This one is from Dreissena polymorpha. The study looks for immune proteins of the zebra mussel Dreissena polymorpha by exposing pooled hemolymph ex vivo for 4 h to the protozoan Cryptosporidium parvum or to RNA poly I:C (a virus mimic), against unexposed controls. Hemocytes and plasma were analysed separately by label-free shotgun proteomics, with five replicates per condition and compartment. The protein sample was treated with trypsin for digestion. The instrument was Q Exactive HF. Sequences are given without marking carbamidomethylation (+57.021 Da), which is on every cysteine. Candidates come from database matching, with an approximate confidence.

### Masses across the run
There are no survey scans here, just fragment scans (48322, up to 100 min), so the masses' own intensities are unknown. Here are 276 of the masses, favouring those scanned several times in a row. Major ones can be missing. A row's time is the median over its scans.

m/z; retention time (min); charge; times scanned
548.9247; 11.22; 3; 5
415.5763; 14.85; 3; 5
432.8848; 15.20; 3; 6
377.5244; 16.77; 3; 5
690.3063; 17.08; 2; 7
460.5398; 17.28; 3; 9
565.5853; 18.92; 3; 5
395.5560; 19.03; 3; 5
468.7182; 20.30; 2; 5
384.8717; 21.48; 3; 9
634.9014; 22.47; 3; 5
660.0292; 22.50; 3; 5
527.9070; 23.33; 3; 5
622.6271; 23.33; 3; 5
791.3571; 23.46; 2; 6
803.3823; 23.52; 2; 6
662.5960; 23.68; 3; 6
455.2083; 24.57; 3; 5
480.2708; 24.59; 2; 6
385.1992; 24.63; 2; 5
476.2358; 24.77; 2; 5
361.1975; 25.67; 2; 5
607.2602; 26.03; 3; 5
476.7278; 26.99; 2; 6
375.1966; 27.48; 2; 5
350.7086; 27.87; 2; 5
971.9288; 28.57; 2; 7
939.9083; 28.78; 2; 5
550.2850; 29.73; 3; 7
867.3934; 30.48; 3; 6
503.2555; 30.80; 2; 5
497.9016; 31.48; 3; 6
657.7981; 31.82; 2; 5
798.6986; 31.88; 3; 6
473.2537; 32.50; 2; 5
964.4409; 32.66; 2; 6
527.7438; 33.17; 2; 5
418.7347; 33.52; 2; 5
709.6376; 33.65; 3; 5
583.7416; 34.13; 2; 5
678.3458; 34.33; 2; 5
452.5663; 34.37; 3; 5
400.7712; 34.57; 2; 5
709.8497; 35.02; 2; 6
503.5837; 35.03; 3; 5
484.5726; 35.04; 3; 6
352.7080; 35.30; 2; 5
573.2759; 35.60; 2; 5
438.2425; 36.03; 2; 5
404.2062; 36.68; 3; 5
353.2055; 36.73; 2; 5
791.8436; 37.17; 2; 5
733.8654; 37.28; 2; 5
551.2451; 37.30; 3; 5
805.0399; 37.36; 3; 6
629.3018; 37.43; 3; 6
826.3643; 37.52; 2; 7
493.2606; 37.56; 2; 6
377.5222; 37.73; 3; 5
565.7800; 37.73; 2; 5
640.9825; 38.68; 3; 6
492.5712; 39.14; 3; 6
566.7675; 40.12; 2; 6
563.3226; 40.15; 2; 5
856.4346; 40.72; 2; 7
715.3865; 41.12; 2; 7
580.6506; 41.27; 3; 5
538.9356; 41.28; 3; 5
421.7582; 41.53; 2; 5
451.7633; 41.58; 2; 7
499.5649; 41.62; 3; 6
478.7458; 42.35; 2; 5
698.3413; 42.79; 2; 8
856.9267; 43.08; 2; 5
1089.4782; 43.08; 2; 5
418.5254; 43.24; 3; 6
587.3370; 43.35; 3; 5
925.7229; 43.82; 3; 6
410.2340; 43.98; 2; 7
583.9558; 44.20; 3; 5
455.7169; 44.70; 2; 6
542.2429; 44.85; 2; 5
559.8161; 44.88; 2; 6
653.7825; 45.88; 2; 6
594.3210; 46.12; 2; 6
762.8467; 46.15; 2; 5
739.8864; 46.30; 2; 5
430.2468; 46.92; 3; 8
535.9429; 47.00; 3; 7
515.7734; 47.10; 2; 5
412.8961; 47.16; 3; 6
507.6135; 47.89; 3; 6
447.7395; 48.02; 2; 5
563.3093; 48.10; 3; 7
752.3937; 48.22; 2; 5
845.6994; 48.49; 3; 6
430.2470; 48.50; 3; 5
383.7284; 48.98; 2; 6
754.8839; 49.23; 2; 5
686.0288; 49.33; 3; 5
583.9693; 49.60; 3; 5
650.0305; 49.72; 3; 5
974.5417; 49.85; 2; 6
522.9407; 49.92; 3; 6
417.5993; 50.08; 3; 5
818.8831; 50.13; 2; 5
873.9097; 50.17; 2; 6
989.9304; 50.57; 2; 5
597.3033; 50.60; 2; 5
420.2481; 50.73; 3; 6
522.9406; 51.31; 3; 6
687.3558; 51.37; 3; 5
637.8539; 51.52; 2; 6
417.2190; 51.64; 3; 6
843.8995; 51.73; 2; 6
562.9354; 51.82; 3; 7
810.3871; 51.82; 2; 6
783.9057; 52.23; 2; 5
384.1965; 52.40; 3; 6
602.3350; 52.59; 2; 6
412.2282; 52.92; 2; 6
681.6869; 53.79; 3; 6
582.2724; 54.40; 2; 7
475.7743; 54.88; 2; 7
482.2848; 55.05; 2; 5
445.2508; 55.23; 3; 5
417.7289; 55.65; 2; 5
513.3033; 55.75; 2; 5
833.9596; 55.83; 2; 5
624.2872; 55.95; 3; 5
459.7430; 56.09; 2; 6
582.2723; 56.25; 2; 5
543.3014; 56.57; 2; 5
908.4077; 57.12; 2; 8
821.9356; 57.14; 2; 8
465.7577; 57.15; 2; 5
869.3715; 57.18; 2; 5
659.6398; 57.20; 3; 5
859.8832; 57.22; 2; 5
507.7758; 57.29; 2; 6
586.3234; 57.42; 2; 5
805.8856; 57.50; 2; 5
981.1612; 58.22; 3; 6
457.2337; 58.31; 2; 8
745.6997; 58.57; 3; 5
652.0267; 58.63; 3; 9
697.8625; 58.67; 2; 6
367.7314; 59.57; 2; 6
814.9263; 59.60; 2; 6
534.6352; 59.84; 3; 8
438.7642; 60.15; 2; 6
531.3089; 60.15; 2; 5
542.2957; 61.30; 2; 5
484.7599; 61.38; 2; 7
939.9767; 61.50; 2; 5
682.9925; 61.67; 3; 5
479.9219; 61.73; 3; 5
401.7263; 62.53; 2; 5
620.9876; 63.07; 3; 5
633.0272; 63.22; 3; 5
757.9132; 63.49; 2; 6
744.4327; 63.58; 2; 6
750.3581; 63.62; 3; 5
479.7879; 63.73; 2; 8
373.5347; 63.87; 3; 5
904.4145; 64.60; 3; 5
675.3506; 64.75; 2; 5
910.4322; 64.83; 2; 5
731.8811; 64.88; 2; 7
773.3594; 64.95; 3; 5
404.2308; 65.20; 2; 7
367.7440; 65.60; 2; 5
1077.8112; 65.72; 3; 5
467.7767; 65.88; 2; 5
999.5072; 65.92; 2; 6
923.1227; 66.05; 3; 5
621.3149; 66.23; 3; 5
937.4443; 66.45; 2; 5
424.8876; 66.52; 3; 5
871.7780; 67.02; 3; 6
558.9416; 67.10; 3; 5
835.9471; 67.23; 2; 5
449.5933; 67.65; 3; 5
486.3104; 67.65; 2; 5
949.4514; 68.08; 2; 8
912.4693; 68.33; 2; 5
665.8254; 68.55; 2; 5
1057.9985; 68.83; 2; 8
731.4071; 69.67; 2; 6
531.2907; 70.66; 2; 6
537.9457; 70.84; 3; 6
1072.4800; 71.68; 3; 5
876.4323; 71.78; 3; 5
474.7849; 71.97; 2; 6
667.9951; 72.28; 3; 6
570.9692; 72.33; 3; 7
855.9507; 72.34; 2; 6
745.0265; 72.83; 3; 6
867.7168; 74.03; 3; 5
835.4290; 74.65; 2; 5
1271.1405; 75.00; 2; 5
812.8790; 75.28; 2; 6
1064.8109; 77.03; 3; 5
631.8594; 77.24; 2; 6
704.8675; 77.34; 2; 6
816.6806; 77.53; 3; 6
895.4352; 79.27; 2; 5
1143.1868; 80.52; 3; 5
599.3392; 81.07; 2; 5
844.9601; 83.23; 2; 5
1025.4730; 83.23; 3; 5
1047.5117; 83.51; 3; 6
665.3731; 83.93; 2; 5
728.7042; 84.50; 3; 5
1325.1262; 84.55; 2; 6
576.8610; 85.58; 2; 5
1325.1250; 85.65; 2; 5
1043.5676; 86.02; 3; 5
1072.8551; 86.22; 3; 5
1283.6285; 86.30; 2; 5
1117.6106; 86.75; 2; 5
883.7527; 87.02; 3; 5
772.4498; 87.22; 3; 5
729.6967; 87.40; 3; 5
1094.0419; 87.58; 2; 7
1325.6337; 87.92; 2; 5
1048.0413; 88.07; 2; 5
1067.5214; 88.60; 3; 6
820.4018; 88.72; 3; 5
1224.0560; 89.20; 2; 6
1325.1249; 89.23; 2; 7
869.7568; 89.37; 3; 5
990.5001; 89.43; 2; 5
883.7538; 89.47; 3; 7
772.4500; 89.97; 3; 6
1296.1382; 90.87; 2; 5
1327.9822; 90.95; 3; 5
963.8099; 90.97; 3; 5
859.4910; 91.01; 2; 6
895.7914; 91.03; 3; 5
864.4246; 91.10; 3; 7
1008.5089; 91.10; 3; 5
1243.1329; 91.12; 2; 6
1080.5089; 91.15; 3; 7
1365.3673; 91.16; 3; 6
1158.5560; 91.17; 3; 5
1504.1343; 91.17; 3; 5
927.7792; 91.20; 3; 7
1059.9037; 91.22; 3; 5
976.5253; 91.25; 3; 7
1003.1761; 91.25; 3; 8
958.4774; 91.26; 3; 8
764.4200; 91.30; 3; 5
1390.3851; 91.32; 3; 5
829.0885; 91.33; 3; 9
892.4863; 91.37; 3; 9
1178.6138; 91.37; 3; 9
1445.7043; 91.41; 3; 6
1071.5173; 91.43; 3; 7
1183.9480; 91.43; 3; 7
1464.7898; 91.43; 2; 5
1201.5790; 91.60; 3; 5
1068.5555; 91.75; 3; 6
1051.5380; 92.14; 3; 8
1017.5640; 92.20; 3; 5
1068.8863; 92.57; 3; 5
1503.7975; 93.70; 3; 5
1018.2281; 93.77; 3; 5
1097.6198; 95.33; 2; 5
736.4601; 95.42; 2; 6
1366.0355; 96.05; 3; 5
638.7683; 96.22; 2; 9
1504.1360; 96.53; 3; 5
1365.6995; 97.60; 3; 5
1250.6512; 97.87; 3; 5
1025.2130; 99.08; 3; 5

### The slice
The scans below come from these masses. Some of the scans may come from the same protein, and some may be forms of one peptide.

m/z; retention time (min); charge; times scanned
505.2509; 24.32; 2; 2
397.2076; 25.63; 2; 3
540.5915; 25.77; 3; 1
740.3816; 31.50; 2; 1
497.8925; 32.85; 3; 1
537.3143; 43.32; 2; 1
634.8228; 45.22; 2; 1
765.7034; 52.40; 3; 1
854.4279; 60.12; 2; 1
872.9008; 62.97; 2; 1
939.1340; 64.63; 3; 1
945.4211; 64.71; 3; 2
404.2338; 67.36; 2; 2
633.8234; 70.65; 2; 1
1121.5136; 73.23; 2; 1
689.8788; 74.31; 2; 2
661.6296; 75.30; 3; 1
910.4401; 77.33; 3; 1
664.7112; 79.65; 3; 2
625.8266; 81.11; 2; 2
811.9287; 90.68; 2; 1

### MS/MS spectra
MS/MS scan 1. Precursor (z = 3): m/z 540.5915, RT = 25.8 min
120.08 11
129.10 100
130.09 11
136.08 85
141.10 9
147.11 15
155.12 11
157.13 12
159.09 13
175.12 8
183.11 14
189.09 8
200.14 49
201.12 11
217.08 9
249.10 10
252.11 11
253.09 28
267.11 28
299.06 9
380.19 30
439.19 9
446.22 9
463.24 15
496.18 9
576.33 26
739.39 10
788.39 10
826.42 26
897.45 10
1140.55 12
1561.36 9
Identified fragments:
147.11	y1
463.24	y3
576.33	y4
739.39	y5
826.42	y6
897.45	y7
1140.55	y9
129.10	y1-H2O
130.09	y1-NH3
446.22	y3-NH3
200.14	a2
252.11	internal HN
253.09	internal DH
136.08	imm Y
Best hit: NIDHNEASYICRK
Probability correct: 99%
Protein: SRCR domain-containing protein (DPMN_063563, A0A9D4CBS7)

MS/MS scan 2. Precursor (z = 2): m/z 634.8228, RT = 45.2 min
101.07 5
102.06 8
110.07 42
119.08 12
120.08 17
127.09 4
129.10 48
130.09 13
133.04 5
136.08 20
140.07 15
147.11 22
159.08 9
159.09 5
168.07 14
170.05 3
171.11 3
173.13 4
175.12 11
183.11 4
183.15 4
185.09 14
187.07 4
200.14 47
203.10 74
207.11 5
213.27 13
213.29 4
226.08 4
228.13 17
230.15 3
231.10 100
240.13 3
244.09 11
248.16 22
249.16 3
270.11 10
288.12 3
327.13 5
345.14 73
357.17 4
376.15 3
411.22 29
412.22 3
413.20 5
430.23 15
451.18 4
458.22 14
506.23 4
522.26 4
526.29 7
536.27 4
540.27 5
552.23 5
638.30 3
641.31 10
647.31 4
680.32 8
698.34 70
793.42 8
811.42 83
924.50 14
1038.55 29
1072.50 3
Identified fragments:
147.11	y1
248.16	y2
411.22	y3
540.27	y4
641.31	y5
698.34	y6
811.42	y7
924.50	y8
1038.55	y9
231.10	b2
345.14	b3
458.22	b4
129.10	y1-H2O
130.09	y1-NH3
230.15	y2-H2O
522.26	y4-H2O
680.32	y6-H2O
327.13	b3-H2O
203.10	a2
430.23	a4
159.08	internal GT
171.11	internal IG
200.14	internal NI-CO
226.08	internal EN-H2O
228.13	internal NI
244.09	internal EN
270.11	internal GTE-H2O
288.12	internal GTE
102.06	imm E
136.08	imm Y
Best hit: TENIIGTEYTK
Probability correct: 99%
Protein: Uncharacterized protein (DPMN_059662, A0A9D4HGV9)

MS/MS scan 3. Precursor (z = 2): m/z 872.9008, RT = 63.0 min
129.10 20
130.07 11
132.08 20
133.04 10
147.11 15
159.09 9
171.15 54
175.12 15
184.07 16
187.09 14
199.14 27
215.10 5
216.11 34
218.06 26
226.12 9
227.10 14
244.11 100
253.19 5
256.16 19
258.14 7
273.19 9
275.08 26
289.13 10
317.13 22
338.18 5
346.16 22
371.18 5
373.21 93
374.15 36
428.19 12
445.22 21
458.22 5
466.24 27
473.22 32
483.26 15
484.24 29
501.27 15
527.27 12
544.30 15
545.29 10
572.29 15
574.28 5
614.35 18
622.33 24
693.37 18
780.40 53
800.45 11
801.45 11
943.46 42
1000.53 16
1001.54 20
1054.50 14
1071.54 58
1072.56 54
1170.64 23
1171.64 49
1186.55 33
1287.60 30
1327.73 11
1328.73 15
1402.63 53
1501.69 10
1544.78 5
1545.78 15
Identified fragments:
175.12	y1
338.18	y2
466.24	y4
622.33	y6
693.37	y7
780.40	y8
943.46	y9
1186.55	y11
1287.60	y12
1402.63	y13
1501.69	y14
244.11	b2
1054.50	y10-NH3
527.27	y10-H2O 2+
216.11	a2
159.09	imm W
Best hit: GWVDTDQYSAGVGAYR
Probability correct: 99%
Protein: Uncharacterized protein (DPMN_059662, A0A9D4HGV9)

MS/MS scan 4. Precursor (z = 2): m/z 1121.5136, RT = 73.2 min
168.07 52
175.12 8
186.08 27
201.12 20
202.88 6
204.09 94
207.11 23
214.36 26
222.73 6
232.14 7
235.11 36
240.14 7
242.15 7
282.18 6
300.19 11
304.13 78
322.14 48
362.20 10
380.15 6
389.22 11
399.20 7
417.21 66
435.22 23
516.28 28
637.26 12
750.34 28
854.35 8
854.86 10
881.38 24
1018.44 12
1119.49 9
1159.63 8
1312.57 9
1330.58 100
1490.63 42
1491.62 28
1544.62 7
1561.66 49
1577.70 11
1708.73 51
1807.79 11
Identified fragments:
362.20	y3
637.26	y5
750.34	y6
881.38	y7
1018.44	y8
1119.49	y9
1330.58	y11
1490.63	y12
1561.66	y13
1708.73	y14
854.86	y14 2+
1807.79	y15
235.11	b2
322.14	b3
435.22	b4
1312.57	y11-H2O
1544.62	y13-NH3
304.13	b3-H2O
417.21	b4-H2O
516.28	b5-H2O
207.11	a2
201.12	internal SL
282.18	internal SLV-H2O
300.19	internal SLV
Best hit: SFSLVFACPNTHMLCDNTK
Probability correct: 99%
Protein: Uncharacterized protein (DPMN_059662, A0A9D4HGV9)

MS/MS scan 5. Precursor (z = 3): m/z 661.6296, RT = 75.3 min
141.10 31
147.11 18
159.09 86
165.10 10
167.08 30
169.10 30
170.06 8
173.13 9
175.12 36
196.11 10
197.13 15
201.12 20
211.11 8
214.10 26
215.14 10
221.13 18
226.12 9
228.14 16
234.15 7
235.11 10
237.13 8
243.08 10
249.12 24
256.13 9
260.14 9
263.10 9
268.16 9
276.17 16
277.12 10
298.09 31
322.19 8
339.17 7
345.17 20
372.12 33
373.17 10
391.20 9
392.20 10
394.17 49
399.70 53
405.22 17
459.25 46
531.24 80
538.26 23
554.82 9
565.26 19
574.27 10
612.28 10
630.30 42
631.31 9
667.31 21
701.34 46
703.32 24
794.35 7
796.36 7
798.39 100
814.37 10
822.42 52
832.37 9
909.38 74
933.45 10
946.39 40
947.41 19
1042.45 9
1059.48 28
Identified fragments:
147.11	y1
234.15	y2
394.17	y3
531.24	y4
630.30	y5
701.34	y6
798.39	y7
399.70	y7 2+
243.08	b2
372.12	b3
794.35	b6
909.38	b7
268.16	internal PAV
391.20	internal KFD
538.26	internal FKFD
565.26	internal PAVHC
Best hit: [Gln->pyro-Glu]-QMEFKFDFEPAVHCSK
Probability correct: 99%
Protein: Uncharacterized protein (DPMN_059662, A0A9D4HGV9)

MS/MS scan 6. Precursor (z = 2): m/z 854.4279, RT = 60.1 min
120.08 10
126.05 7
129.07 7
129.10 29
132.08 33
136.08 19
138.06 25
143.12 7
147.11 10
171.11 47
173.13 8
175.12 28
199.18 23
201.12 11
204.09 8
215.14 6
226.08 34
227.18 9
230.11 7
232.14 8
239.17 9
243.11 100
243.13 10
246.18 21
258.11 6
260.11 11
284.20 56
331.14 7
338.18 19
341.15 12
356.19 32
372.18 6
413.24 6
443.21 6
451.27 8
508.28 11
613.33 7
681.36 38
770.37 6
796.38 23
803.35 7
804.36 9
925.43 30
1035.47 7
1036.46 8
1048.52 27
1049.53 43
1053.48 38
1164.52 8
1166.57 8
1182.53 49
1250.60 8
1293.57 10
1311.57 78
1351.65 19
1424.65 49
Identified fragments:
175.12	y1
338.18	y2
451.27	y3
681.36	y5
796.38	y6
925.43	y7
1053.48	y8
1182.53	y9
1311.57	y10
1424.65	y11
171.11	b2
284.20	b3
1035.47	y8-H2O
1036.46	y8-NH3
1164.52	y9-H2O
143.12	a2
199.18	internal II-CO
215.14	internal IE-CO
227.18	internal II
230.11	internal EQ-CO
243.13	internal IE
258.11	internal EQ
372.18	internal IEE
136.08	imm Y
Best hit: VAIIEEQEDTEIYR
Probability correct: 99%
Protein: SRCR domain-containing protein (DPMN_063563, A0A9D4CBS7)

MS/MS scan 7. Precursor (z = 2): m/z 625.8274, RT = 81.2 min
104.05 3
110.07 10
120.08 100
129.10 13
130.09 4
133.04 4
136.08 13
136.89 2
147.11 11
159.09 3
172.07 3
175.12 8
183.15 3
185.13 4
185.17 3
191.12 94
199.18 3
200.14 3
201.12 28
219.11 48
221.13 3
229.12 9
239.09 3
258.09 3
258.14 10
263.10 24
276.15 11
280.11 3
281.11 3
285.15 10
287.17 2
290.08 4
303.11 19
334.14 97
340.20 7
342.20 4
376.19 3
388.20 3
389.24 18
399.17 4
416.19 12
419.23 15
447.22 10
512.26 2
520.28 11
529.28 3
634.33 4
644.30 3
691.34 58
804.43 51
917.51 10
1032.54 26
Identified fragments:
147.11	y1
276.15	y2
389.24	y3
520.28	y4
634.33	y5
691.34	y6
804.43	y7
917.51	y8
1032.54	y9
219.11	b2
334.14	b3
447.22	b4
129.10	y1-H2O
130.09	y1-NH3
258.14	y2-H2O
191.12	a2
419.23	a4
172.07	internal GN
201.12	internal DI-CO
229.12	internal DI
263.10	internal FD
285.15	internal LGN
303.11	internal GNM
342.20	internal DIL
376.19	internal FDI
416.19	internal LGNM
104.05	imm M
120.08	imm F
Best hit: AFDILGNMLEK
Probability correct: 99%
Protein: Uncharacterized protein (DPMN_059662, A0A9D4HGV9)

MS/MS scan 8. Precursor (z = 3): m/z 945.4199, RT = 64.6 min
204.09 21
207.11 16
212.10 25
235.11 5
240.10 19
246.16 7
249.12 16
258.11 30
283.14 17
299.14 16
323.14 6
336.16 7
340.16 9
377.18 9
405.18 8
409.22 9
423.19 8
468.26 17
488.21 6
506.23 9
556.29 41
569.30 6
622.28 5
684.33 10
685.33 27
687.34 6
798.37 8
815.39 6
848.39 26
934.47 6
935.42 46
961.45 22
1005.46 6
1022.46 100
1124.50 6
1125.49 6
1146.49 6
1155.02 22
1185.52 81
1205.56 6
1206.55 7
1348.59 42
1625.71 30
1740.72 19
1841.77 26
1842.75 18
Identified fragments:
246.16	y2
409.22	y3
556.29	y4
685.33	y5
848.39	y6
935.42	y7
1022.46	y8
1185.52	y9
1348.59	y10
1625.71	y13
1740.72	y14
1841.77	y15
1155.02	y20 2+
423.19	b4
1146.49	y20-NH3 2+
258.11	b3-H2O
405.18	b4-H2O
506.23	b5-H2O
207.11	internal SF-CO
212.10	internal PN
235.11	internal SF
249.12	internal FT
283.14	internal PNA
336.16	internal SFT
340.16	internal PNAG
468.26	internal PNAGK
569.30	internal PNAGKT
Best hit: TSSFTPNAGKTDGGYYYSSYEFYAR as its M+2 isotope
Probability correct: 98%
Protein: Uncharacterized protein (DPMN_059662, A0A9D4HGV9)

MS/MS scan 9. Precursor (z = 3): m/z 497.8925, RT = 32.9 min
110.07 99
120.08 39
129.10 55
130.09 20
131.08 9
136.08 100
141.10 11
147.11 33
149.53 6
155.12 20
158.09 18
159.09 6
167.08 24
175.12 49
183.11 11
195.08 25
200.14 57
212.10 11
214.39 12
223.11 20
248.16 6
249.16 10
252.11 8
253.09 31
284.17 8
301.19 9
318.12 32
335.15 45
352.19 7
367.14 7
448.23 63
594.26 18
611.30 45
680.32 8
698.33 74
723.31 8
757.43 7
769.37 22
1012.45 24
Against scan 1, this peptide measures about 128.10 Da lighter. Shifted by that mass: scan 1's y3 to 335.15 (y2 here), y4 to 448.23 (y3 here), y5 to 611.30 (y4 here), y6 to 698.33 (y5 here), y9 to 1012.45 (y8 here).
Identified fragments:
175.12	y1
335.15	y2
448.23	y3
611.30	y4
698.33	y5
769.37	y6
1012.45	y8
594.26	b5
723.31	b6
158.09	y1-NH3
318.12	y2-NH3
680.32	y5-H2O
200.14	a2
252.11	internal HN
253.09	internal DH
367.14	internal DHN
110.07	imm H
136.08	imm Y
Best hit: NIDHNEASYICR
Probability correct: 99%
Protein: SRCR domain-containing protein (DPMN_063563, A0A9D4CBS7)

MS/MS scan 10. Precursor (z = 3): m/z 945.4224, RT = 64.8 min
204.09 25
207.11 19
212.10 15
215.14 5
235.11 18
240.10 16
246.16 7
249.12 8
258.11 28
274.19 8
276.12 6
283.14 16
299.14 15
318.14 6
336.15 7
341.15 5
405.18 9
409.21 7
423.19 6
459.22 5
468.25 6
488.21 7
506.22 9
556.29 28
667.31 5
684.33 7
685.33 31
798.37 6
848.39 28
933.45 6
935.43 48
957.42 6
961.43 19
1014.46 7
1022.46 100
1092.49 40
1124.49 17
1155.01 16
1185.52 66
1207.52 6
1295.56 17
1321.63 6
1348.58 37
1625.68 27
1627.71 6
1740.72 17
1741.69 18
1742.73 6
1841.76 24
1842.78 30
Identified fragments:
246.16	y2
409.21	y3
556.29	y4
685.33	y5
848.39	y6
935.43	y7
1022.46	y8
1185.52	y9
1348.58	y10
1625.68	y13
1740.72	y14
1841.76	y15
1155.01	y20 2+
276.12	b3
423.19	b4
258.11	b3-H2O
405.18	b4-H2O
506.22	b5-H2O
207.11	internal SF-CO
212.10	internal PN
235.11	internal SF
249.12	internal FT
283.14	internal PNA
318.14	internal SFT-H2O
336.15	internal SFT
468.25	internal PNAGK
Best hit: TSSFTPNAGKTDGGYYYSSYEFYAR as its M+2 isotope
Probability correct: 99%
Protein: Uncharacterized protein (DPMN_059662, A0A9D4HGV9)

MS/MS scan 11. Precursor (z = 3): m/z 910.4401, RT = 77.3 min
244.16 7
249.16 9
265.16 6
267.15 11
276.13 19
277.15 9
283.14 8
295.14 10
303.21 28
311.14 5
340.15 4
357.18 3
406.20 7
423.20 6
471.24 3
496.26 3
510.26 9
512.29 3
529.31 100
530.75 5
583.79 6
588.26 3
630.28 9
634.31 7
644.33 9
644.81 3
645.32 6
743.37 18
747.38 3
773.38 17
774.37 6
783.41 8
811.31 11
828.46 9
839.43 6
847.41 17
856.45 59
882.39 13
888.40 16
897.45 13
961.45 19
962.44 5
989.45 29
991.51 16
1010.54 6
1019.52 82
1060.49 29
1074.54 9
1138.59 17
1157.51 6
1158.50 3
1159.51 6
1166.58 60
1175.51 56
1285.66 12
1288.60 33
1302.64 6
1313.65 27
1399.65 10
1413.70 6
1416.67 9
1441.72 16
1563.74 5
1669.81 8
Identified fragments:
303.21	y2
529.31	y4
265.16	y4 2+
644.33	y5
773.38	y6
888.40	y7
989.45	y8
1060.49	y9
530.75	y9 2+
1175.51	y10
588.26	y10 2+
1288.60	y11
644.81	y11 2+
1416.67	y12
1563.74	y13
630.28	b5
743.37	b6
856.45	b7
1019.52	b8
510.26	b8 2+
1166.58	b9
583.79	b9 2+
1313.65	b10
1441.72	b11
1669.81	b13
512.29	y4-NH3
1157.51	y10-H2O
1158.50	y10-NH3
1399.65	y12-NH3
839.43	b7-NH3
828.46	a7
1138.59	a9
1285.66	a10
249.16	internal LY-CO
267.15	internal FF-CO
276.13	internal FQ
277.15	internal LY
283.14	internal YF-CO
295.14	internal FF
311.14	internal YF
357.18	internal QLD
423.20	internal FFQ
Best hit: NTREELLYFFQLDATDEDPQ[Deamidated]KR
Probability correct: 95%
Protein: a variant or close relative of Uncharacterized protein (DPMN_059662, A0A9D4HGV9)

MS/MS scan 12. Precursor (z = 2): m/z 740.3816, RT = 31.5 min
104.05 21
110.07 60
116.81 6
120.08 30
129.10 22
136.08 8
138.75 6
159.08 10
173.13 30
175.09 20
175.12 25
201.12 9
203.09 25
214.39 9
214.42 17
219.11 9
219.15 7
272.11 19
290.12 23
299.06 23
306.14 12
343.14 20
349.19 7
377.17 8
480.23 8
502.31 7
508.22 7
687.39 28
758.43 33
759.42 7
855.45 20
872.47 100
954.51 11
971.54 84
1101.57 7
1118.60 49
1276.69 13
Identified fragments: -
Best hit: none found

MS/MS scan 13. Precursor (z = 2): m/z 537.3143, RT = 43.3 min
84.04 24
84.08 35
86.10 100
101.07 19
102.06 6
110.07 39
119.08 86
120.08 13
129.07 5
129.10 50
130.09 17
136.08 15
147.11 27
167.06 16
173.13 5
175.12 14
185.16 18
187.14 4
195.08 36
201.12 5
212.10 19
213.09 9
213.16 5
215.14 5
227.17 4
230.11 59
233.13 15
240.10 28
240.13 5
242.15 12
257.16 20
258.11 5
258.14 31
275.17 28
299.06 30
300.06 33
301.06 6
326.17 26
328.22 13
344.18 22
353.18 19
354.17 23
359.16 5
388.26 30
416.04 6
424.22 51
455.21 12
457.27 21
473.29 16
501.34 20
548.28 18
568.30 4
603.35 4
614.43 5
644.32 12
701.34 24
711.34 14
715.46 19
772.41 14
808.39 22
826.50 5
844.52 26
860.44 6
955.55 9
Identified fragments:
147.11	y1
275.17	y2
388.26	y3
501.34	y4
614.43	y5
715.46	y6
844.52	y7
230.11	b2
359.16	b3
129.10	y1-H2O
130.09	y1-NH3
257.16	y2-H2O
258.14	y2-NH3
826.50	y7-H2O
955.55	y8-NH3
212.10	b2-H2O
213.09	b2-NH3
326.17	internal ETL-H2O
328.22	internal TLL
344.18	internal ETL
457.27	internal ETLL
84.04	imm E-H2O
84.08	imm K-NH3
86.10	imm L/I
101.07	imm Q
102.06	imm E
Best hit: TQETLLIQK
Probability correct: 99%
Protein: SRCR domain-containing protein (DPMN_063563, A0A9D4CBS7)

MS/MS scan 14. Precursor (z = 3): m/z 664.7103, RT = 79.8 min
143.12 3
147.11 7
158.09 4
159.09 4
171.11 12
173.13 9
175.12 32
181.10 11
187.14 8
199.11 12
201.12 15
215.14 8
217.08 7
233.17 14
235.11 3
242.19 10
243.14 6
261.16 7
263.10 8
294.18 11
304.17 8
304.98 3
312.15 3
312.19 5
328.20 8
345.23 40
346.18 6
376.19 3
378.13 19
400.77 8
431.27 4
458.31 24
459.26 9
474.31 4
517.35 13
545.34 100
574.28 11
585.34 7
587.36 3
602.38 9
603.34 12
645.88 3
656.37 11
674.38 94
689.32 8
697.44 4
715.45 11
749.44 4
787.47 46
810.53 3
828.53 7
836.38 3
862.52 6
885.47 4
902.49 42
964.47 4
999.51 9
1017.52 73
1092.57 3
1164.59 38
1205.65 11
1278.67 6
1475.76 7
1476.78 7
Identified fragments:
175.12	y1
345.23	y3
458.31	y4
545.34	y5
674.38	y6
787.47	y7
902.49	y8
1017.52	y9
1164.59	y10
1475.76	y13
242.19	b2
517.35	b4
715.45	b6
828.53	b7
1205.65	b10
603.34	b10 2+
158.09	y1-NH3
328.20	y3-NH3
656.37	y6-H2O
885.47	y8-NH3
999.51	y9-H2O
574.28	y10-NH3 2+
697.44	b6-H2O
810.53	b7-H2O
143.12	internal IG-CO
171.11	internal IG
173.13	internal SI-CO
181.10	internal PT-H2O
187.14	internal TL-CO
199.11	internal PT
201.12	internal SI
215.14	internal TL
217.08	internal ES
233.17	internal LF-CO
235.11	internal FD-CO
243.14	internal LE
261.16	internal LF
263.10	internal FD
294.18	internal PTL-H2O
312.19	internal PTL
346.18	internal FPT
376.19	internal LFD
378.13	internal FDD
459.26	internal FPTL
689.32	internal PTLFDD
1476.78	y13 isotope
Best hit: IKKFPTLFDDLESIGIR
Probability correct: 99%
Protein: Uncharacterized protein (DPMN_059662, A0A9D4HGV9)

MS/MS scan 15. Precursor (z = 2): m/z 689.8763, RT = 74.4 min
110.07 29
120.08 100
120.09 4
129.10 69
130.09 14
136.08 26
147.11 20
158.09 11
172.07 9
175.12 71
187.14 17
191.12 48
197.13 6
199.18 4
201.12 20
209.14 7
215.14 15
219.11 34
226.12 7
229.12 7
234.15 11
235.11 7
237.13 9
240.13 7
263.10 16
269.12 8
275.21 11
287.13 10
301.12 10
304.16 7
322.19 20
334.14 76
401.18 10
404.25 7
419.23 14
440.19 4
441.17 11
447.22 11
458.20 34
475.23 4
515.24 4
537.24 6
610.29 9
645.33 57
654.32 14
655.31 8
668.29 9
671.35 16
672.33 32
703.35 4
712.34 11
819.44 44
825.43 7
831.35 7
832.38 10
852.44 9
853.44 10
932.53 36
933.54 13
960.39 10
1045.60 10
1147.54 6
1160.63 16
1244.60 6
Relative to scan 7, this peptide measures about 128.10 Da heavier. The peaks in common include that scan's b2, b3, b4 and y1. Shifted by that mass: that scan's y2 to 404.25 (y3 here), y6 to 819.44 (y7 here), y7 to 932.53 (y8 here), y8 to 1045.60 (y9 here), y9 to 1160.63 (y10 here).
Identified fragments:
147.11	y1
275.21	y2
404.25	y3
819.44	y7
932.53	y8
1045.60	y9
1160.63	y10
219.11	b2
334.14	b3
447.22	b4
129.10	y1-H2O
130.09	y1-NH3
191.12	a2
419.23	a4
120.08	imm F
Best hit: AFDILGNMLEKK
Probability correct: 99%
Protein: Uncharacterized protein (DPMN_059662, A0A9D4HGV9)

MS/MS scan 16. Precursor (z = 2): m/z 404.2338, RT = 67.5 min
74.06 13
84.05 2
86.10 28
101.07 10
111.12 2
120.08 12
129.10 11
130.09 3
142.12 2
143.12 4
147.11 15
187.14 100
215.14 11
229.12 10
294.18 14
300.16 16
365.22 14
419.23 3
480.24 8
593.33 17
Identified fragments:
147.11	y1
294.18	y2
365.22	y3
480.24	y4
593.33	y5
215.14	b2
129.10	y1-H2O
130.09	y1-NH3
74.06	a1
187.14	a2
229.12	internal LD
300.16	internal LDA
86.10	imm L/I
120.08	imm F
Best hit: TLLDAFK
Probability correct: 99%
Protein: Uncharacterized protein (DPMN_110950, A0A9D4QPB3)

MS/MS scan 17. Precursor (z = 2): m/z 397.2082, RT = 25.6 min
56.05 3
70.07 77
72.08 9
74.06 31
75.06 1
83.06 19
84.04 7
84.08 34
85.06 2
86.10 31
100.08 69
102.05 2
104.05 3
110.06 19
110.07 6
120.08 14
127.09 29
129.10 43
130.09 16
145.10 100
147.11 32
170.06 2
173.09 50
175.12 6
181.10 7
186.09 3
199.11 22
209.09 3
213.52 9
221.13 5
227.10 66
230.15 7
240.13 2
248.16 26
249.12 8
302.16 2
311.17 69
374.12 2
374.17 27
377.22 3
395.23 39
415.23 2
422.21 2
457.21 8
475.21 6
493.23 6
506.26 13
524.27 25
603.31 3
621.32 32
Identified fragments:
147.11	y1
248.16	y2
395.23	y3
524.27	y4
621.32	y5
311.17	y5 2+
173.09	b2
129.10	y1-H2O
130.09	y1-NH3
230.15	y2-H2O
377.22	y3-H2O
506.26	y4-H2O
603.31	y5-H2O
302.16	y5-H2O 2+
145.10	a2
181.10	internal TP-H2O
199.11	internal TP
209.09	internal PE-H2O
221.13	internal FT-CO
227.10	internal PE
249.12	internal FT
374.17	internal PEF
70.07	imm P
74.06	imm T
84.04	imm E-H2O
84.08	imm K-NH3
102.05	imm E
120.08	imm F
Best hit: ATPEFTK
Probability correct: 90%
Protein: Uncharacterized protein (DPMN_059662, A0A9D4HGV9)

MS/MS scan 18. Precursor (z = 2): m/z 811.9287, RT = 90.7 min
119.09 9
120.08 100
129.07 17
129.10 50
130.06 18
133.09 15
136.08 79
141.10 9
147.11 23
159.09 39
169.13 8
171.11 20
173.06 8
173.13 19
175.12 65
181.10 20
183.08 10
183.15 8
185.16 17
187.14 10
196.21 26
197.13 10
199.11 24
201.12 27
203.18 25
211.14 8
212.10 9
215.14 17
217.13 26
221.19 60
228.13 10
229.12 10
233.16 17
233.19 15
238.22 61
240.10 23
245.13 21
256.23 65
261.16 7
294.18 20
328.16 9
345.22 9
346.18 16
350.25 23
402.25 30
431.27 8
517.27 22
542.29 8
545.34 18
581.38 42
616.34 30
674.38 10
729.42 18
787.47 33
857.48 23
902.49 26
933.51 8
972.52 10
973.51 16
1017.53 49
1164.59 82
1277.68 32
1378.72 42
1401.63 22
Against scan 14, the neutral mass is about 369.27 Da lighter. The peaks in common include that scan's y1, y3, y5, y6, y7, y8, y9 and y10. Moved by the same mass: scan 14's b6 to 346.18 (b3 here).
Identified fragments:
175.12	y1
345.22	y3
545.34	y5
674.38	y6
787.47	y7
902.49	y8
1017.53	y9
1164.59	y10
1277.68	y11
1378.72	y12
245.13	b2
346.18	b3
328.16	b3-H2O
217.13	a2
120.08	imm F
Best hit: FPTLFDDLESIGIR
Probability correct: 99%
Protein: Uncharacterized protein (DPMN_059662, A0A9D4HGV9)

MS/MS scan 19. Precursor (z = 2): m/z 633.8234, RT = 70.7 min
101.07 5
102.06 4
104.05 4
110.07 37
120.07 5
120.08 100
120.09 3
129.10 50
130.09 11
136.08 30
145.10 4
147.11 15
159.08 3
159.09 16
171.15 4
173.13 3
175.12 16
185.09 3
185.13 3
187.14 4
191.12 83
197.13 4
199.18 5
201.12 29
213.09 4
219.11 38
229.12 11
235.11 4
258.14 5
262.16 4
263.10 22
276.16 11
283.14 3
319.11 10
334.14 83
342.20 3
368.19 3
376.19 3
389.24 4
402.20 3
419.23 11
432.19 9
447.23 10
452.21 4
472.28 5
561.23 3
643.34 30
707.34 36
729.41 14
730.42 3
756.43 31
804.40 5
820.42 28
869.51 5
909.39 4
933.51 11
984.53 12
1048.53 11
Relative to scan 7, this peptide measures about 15.99 Da heavier. Recurring here: that scan's b2, b3, b4, y1 and y3. Shifted by that mass: scan 7's y6 to 707.34, y7 to 820.42, y8 to 933.51, y9 to 1048.53.
Identified fragments:
147.11	y1
389.24	y3
707.34	y6
820.42	y7
933.51	y8
1048.53	y9
219.11	b2
334.14	b3
447.23	b4
129.10	y1-H2O
130.09	y1-NH3
258.14	y2-H2O
643.34	y6-CH4SO
756.43	y7-CH4SO
402.20	y7-NH3 2+
869.51	y8-CH4SO
984.53	y9-CH4SO
191.12	a2
419.23	a4
201.12	internal DI-CO
229.12	internal DI
235.11	internal FD-CO
263.10	internal FD
319.11	internal GNM[Oxidation]
376.19	internal FDI
432.19	internal LGNM[Oxidation]
102.06	imm E
104.05	imm M
120.08	imm F
Best hit: AFDILGNM[Oxidation]LEK
Probability correct: 99%
Protein: Uncharacterized protein (DPMN_059662, A0A9D4HGV9)

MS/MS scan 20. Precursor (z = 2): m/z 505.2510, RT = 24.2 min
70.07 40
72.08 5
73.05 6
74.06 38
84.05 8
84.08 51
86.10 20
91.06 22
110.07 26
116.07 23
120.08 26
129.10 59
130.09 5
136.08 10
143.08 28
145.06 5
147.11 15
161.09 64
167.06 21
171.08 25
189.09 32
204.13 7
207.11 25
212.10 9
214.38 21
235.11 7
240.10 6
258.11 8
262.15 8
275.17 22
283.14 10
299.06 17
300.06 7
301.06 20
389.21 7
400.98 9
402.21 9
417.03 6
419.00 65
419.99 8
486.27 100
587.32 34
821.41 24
Identified fragments:
147.11	y1
204.13	y2
275.17	y3
389.21	y4
486.27	y5
587.32	y6
821.41	y8
189.09	b2
129.10	y1-H2O
130.09	y1-NH3
402.21	y8-H2O 2+
171.08	b2-H2O
258.11	b3-H2O
74.06	a1
161.09	a2
207.11	internal SF-CO
212.10	internal PN
235.11	internal SF
283.14	internal PNA
70.07	imm P
84.08	imm K-NH3
120.08	imm F
Best hit: TSSFTPNAGK
Probability correct: 99%
Protein: Uncharacterized protein (DPMN_059662, A0A9D4HGV9)

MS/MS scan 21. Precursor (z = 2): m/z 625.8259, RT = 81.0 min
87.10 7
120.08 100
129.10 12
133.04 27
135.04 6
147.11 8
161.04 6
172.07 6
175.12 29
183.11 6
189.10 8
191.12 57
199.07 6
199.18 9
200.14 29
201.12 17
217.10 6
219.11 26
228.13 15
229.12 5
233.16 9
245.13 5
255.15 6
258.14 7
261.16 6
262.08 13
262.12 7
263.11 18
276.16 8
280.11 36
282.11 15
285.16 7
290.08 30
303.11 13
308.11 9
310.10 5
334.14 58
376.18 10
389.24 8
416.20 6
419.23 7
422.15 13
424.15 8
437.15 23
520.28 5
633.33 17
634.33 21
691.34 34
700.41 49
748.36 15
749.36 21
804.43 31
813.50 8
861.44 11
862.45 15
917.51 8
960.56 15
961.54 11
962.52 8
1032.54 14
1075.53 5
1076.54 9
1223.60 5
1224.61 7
The same precursor as scan 7 and at about the same time. Recurring here: that scan's y1, y2, y3, y4, y6, y7, y8 and y9.
Identified fragments:
147.11	y1
276.16	y2
389.24	y3
520.28	y4
691.34	y6
804.43	y7
917.51	y8
1032.54	y9
219.11	b2
334.14	b3
129.10	y1-H2O
258.14	y2-H2O
191.12	a2
285.16	internal LGN
303.11	internal GNM
376.18	internal FDI
416.20	internal LGNM
120.08	imm F
Best hit: AFDILGNMLEK
Probability correct: 99%
Protein: Uncharacterized protein (DPMN_059662, A0A9D4HGV9)

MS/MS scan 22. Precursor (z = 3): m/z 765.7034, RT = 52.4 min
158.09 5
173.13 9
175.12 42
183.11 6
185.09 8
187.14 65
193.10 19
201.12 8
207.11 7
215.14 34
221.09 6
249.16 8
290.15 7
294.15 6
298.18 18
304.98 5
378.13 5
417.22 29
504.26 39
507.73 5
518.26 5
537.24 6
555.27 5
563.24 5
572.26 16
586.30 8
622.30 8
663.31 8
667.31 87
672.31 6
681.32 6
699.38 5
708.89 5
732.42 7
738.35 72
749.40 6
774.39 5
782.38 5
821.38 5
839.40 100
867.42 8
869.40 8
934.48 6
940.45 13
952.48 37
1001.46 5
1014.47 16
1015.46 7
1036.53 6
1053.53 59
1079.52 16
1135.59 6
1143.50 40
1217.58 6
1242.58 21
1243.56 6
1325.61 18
Identified fragments:
175.12	y1
417.22	y4
504.26	y5
667.31	y6
738.35	y7
839.40	y8
952.48	y9
1053.53	y10
215.14	b2
867.42	b8
1014.47	b9
507.73	b9 2+
1143.50	b10
572.26	b10 2+
1242.58	b11
672.31	b12 2+
158.09	y1-NH3
821.38	y8-H2O
934.48	y9-H2O
518.26	y10-H2O 2+
1135.59	y11-NH3
563.24	b10-H2O 2+
1325.61	b12-H2O
663.31	b12-H2O 2+
187.14	a2
173.13	internal VT-CO
183.11	internal VT-H2O
201.12	internal VT
378.13	internal TM[Oxidation]E
Best hit: TLIEHGDTM[Oxidation]EVTLTAYSGGQR
Probability correct: 99%
Protein: Uncharacterized protein (DPMN_059662, A0A9D4HGV9)

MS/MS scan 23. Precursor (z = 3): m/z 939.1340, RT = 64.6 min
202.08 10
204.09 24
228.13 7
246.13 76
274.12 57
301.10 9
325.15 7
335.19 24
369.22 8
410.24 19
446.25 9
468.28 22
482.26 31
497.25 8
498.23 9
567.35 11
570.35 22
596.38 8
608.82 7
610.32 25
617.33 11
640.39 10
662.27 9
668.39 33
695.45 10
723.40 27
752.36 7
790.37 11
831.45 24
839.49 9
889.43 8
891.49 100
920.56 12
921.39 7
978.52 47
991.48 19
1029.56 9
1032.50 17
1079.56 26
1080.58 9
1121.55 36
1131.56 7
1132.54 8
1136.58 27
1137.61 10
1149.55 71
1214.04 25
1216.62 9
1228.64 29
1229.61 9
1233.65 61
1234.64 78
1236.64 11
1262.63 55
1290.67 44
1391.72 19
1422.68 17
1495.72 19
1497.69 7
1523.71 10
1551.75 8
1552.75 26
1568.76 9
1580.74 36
Identified fragments:
335.19	y3
482.26	y4
610.32	y5
723.40	y6
891.49	y8
446.25	y8 2+
978.52	y9
1136.58	y11
1233.65	y12
617.33	y12 2+
1290.67	y13
1391.72	y14
1551.75	y15
1216.62	y12-NH3
369.22	internal SPAL
410.24	internal PALQ
1234.64	y12 isotope
1552.75	y15 isotope
Best hit: GRLN[Deamidated]KVYCSAICTGPGTSPALQFSTK as its M+1 isotope
Probability correct: 65%
Close rivals: GRLNKVYCSAICTGPGTSPALQFSTK as its M+2 isotope (25%)
Either deamidation, or the instrument picked a heavier isotope.
Protein: Uncharacterized protein (DPMN_059662, A0A9D4HGV9)

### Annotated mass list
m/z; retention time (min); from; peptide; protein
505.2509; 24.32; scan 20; TSSFTPNAGK; Uncharacterized protein (A0A9D4HGV9)
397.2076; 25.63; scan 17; ATPEFTK; Uncharacterized protein (A0A9D4HGV9)
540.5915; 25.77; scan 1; NIDHNEASYICRK; SRCR domain-containing protein (A0A9D4CBS7)
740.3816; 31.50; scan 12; no label; -
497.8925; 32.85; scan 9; NIDHNEASYICR; SRCR domain-containing protein (A0A9D4CBS7)
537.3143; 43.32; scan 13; TQETLLIQK; SRCR domain-containing protein (A0A9D4CBS7)
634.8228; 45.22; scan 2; TENIIGTEYTK; Uncharacterized protein (A0A9D4HGV9)
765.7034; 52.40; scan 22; TLIEHGDTM[Oxidation]EVTLTAYSGGQR; Uncharacterized protein (A0A9D4HGV9)
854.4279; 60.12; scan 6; VAIIEEQEDTEIYR; SRCR domain-containing protein (A0A9D4CBS7)
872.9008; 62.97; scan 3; GWVDTDQYSAGVGAYR; Uncharacterized protein (A0A9D4HGV9)
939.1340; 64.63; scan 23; GRLN[Deamidated]KVYCSAICTGPGTSPALQFSTK as its M+1 isotope (uncertain); Uncharacterized protein (A0A9D4HGV9)
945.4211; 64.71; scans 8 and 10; TSSFTPNAGKTDGGYYYSSYEFYAR as its M+2 isotope; Uncharacterized protein (A0A9D4HGV9)
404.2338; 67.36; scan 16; TLLDAFK; Uncharacterized protein (A0A9D4QPB3)
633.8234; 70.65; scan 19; AFDILGNM[Oxidation]LEK; Uncharacterized protein (A0A9D4HGV9)
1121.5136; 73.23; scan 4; SFSLVFACPNTHMLCDNTK; Uncharacterized protein (A0A9D4HGV9)
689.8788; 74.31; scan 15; AFDILGNMLEKK; Uncharacterized protein (A0A9D4HGV9)
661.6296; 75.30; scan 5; [Gln->pyro-Glu]-QMEFKFDFEPAVHCSK; Uncharacterized protein (A0A9D4HGV9)
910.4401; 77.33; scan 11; NTREELLYFFQLDATDEDPQ[Deamidated]KR; a variant or close relative of Uncharacterized protein (A0A9D4HGV9)
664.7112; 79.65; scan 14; IKKFPTLFDDLESIGIR; Uncharacterized protein (A0A9D4HGV9)
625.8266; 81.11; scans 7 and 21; AFDILGNMLEK; Uncharacterized protein (A0A9D4HGV9)
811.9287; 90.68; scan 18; FPTLFDDLESIGIR; Uncharacterized protein (A0A9D4HGV9)

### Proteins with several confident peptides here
- Scans 1, 6, 9 and 13: 4 peptides of SRCR domain-containing protein (DPMN_063563, A0A9D4CBS7). These scans cover residues 24-37, 730-738 and 872-884 of its 1049 residues.
- Scans 2, 3, 4, 5, 7, 8, 10, 11, 14, 15, 17, 18, 19, 20, 21, 22 and 23: 14 peptides of Uncharacterized protein (DPMN_059662, A0A9D4HGV9) or of its close relatives.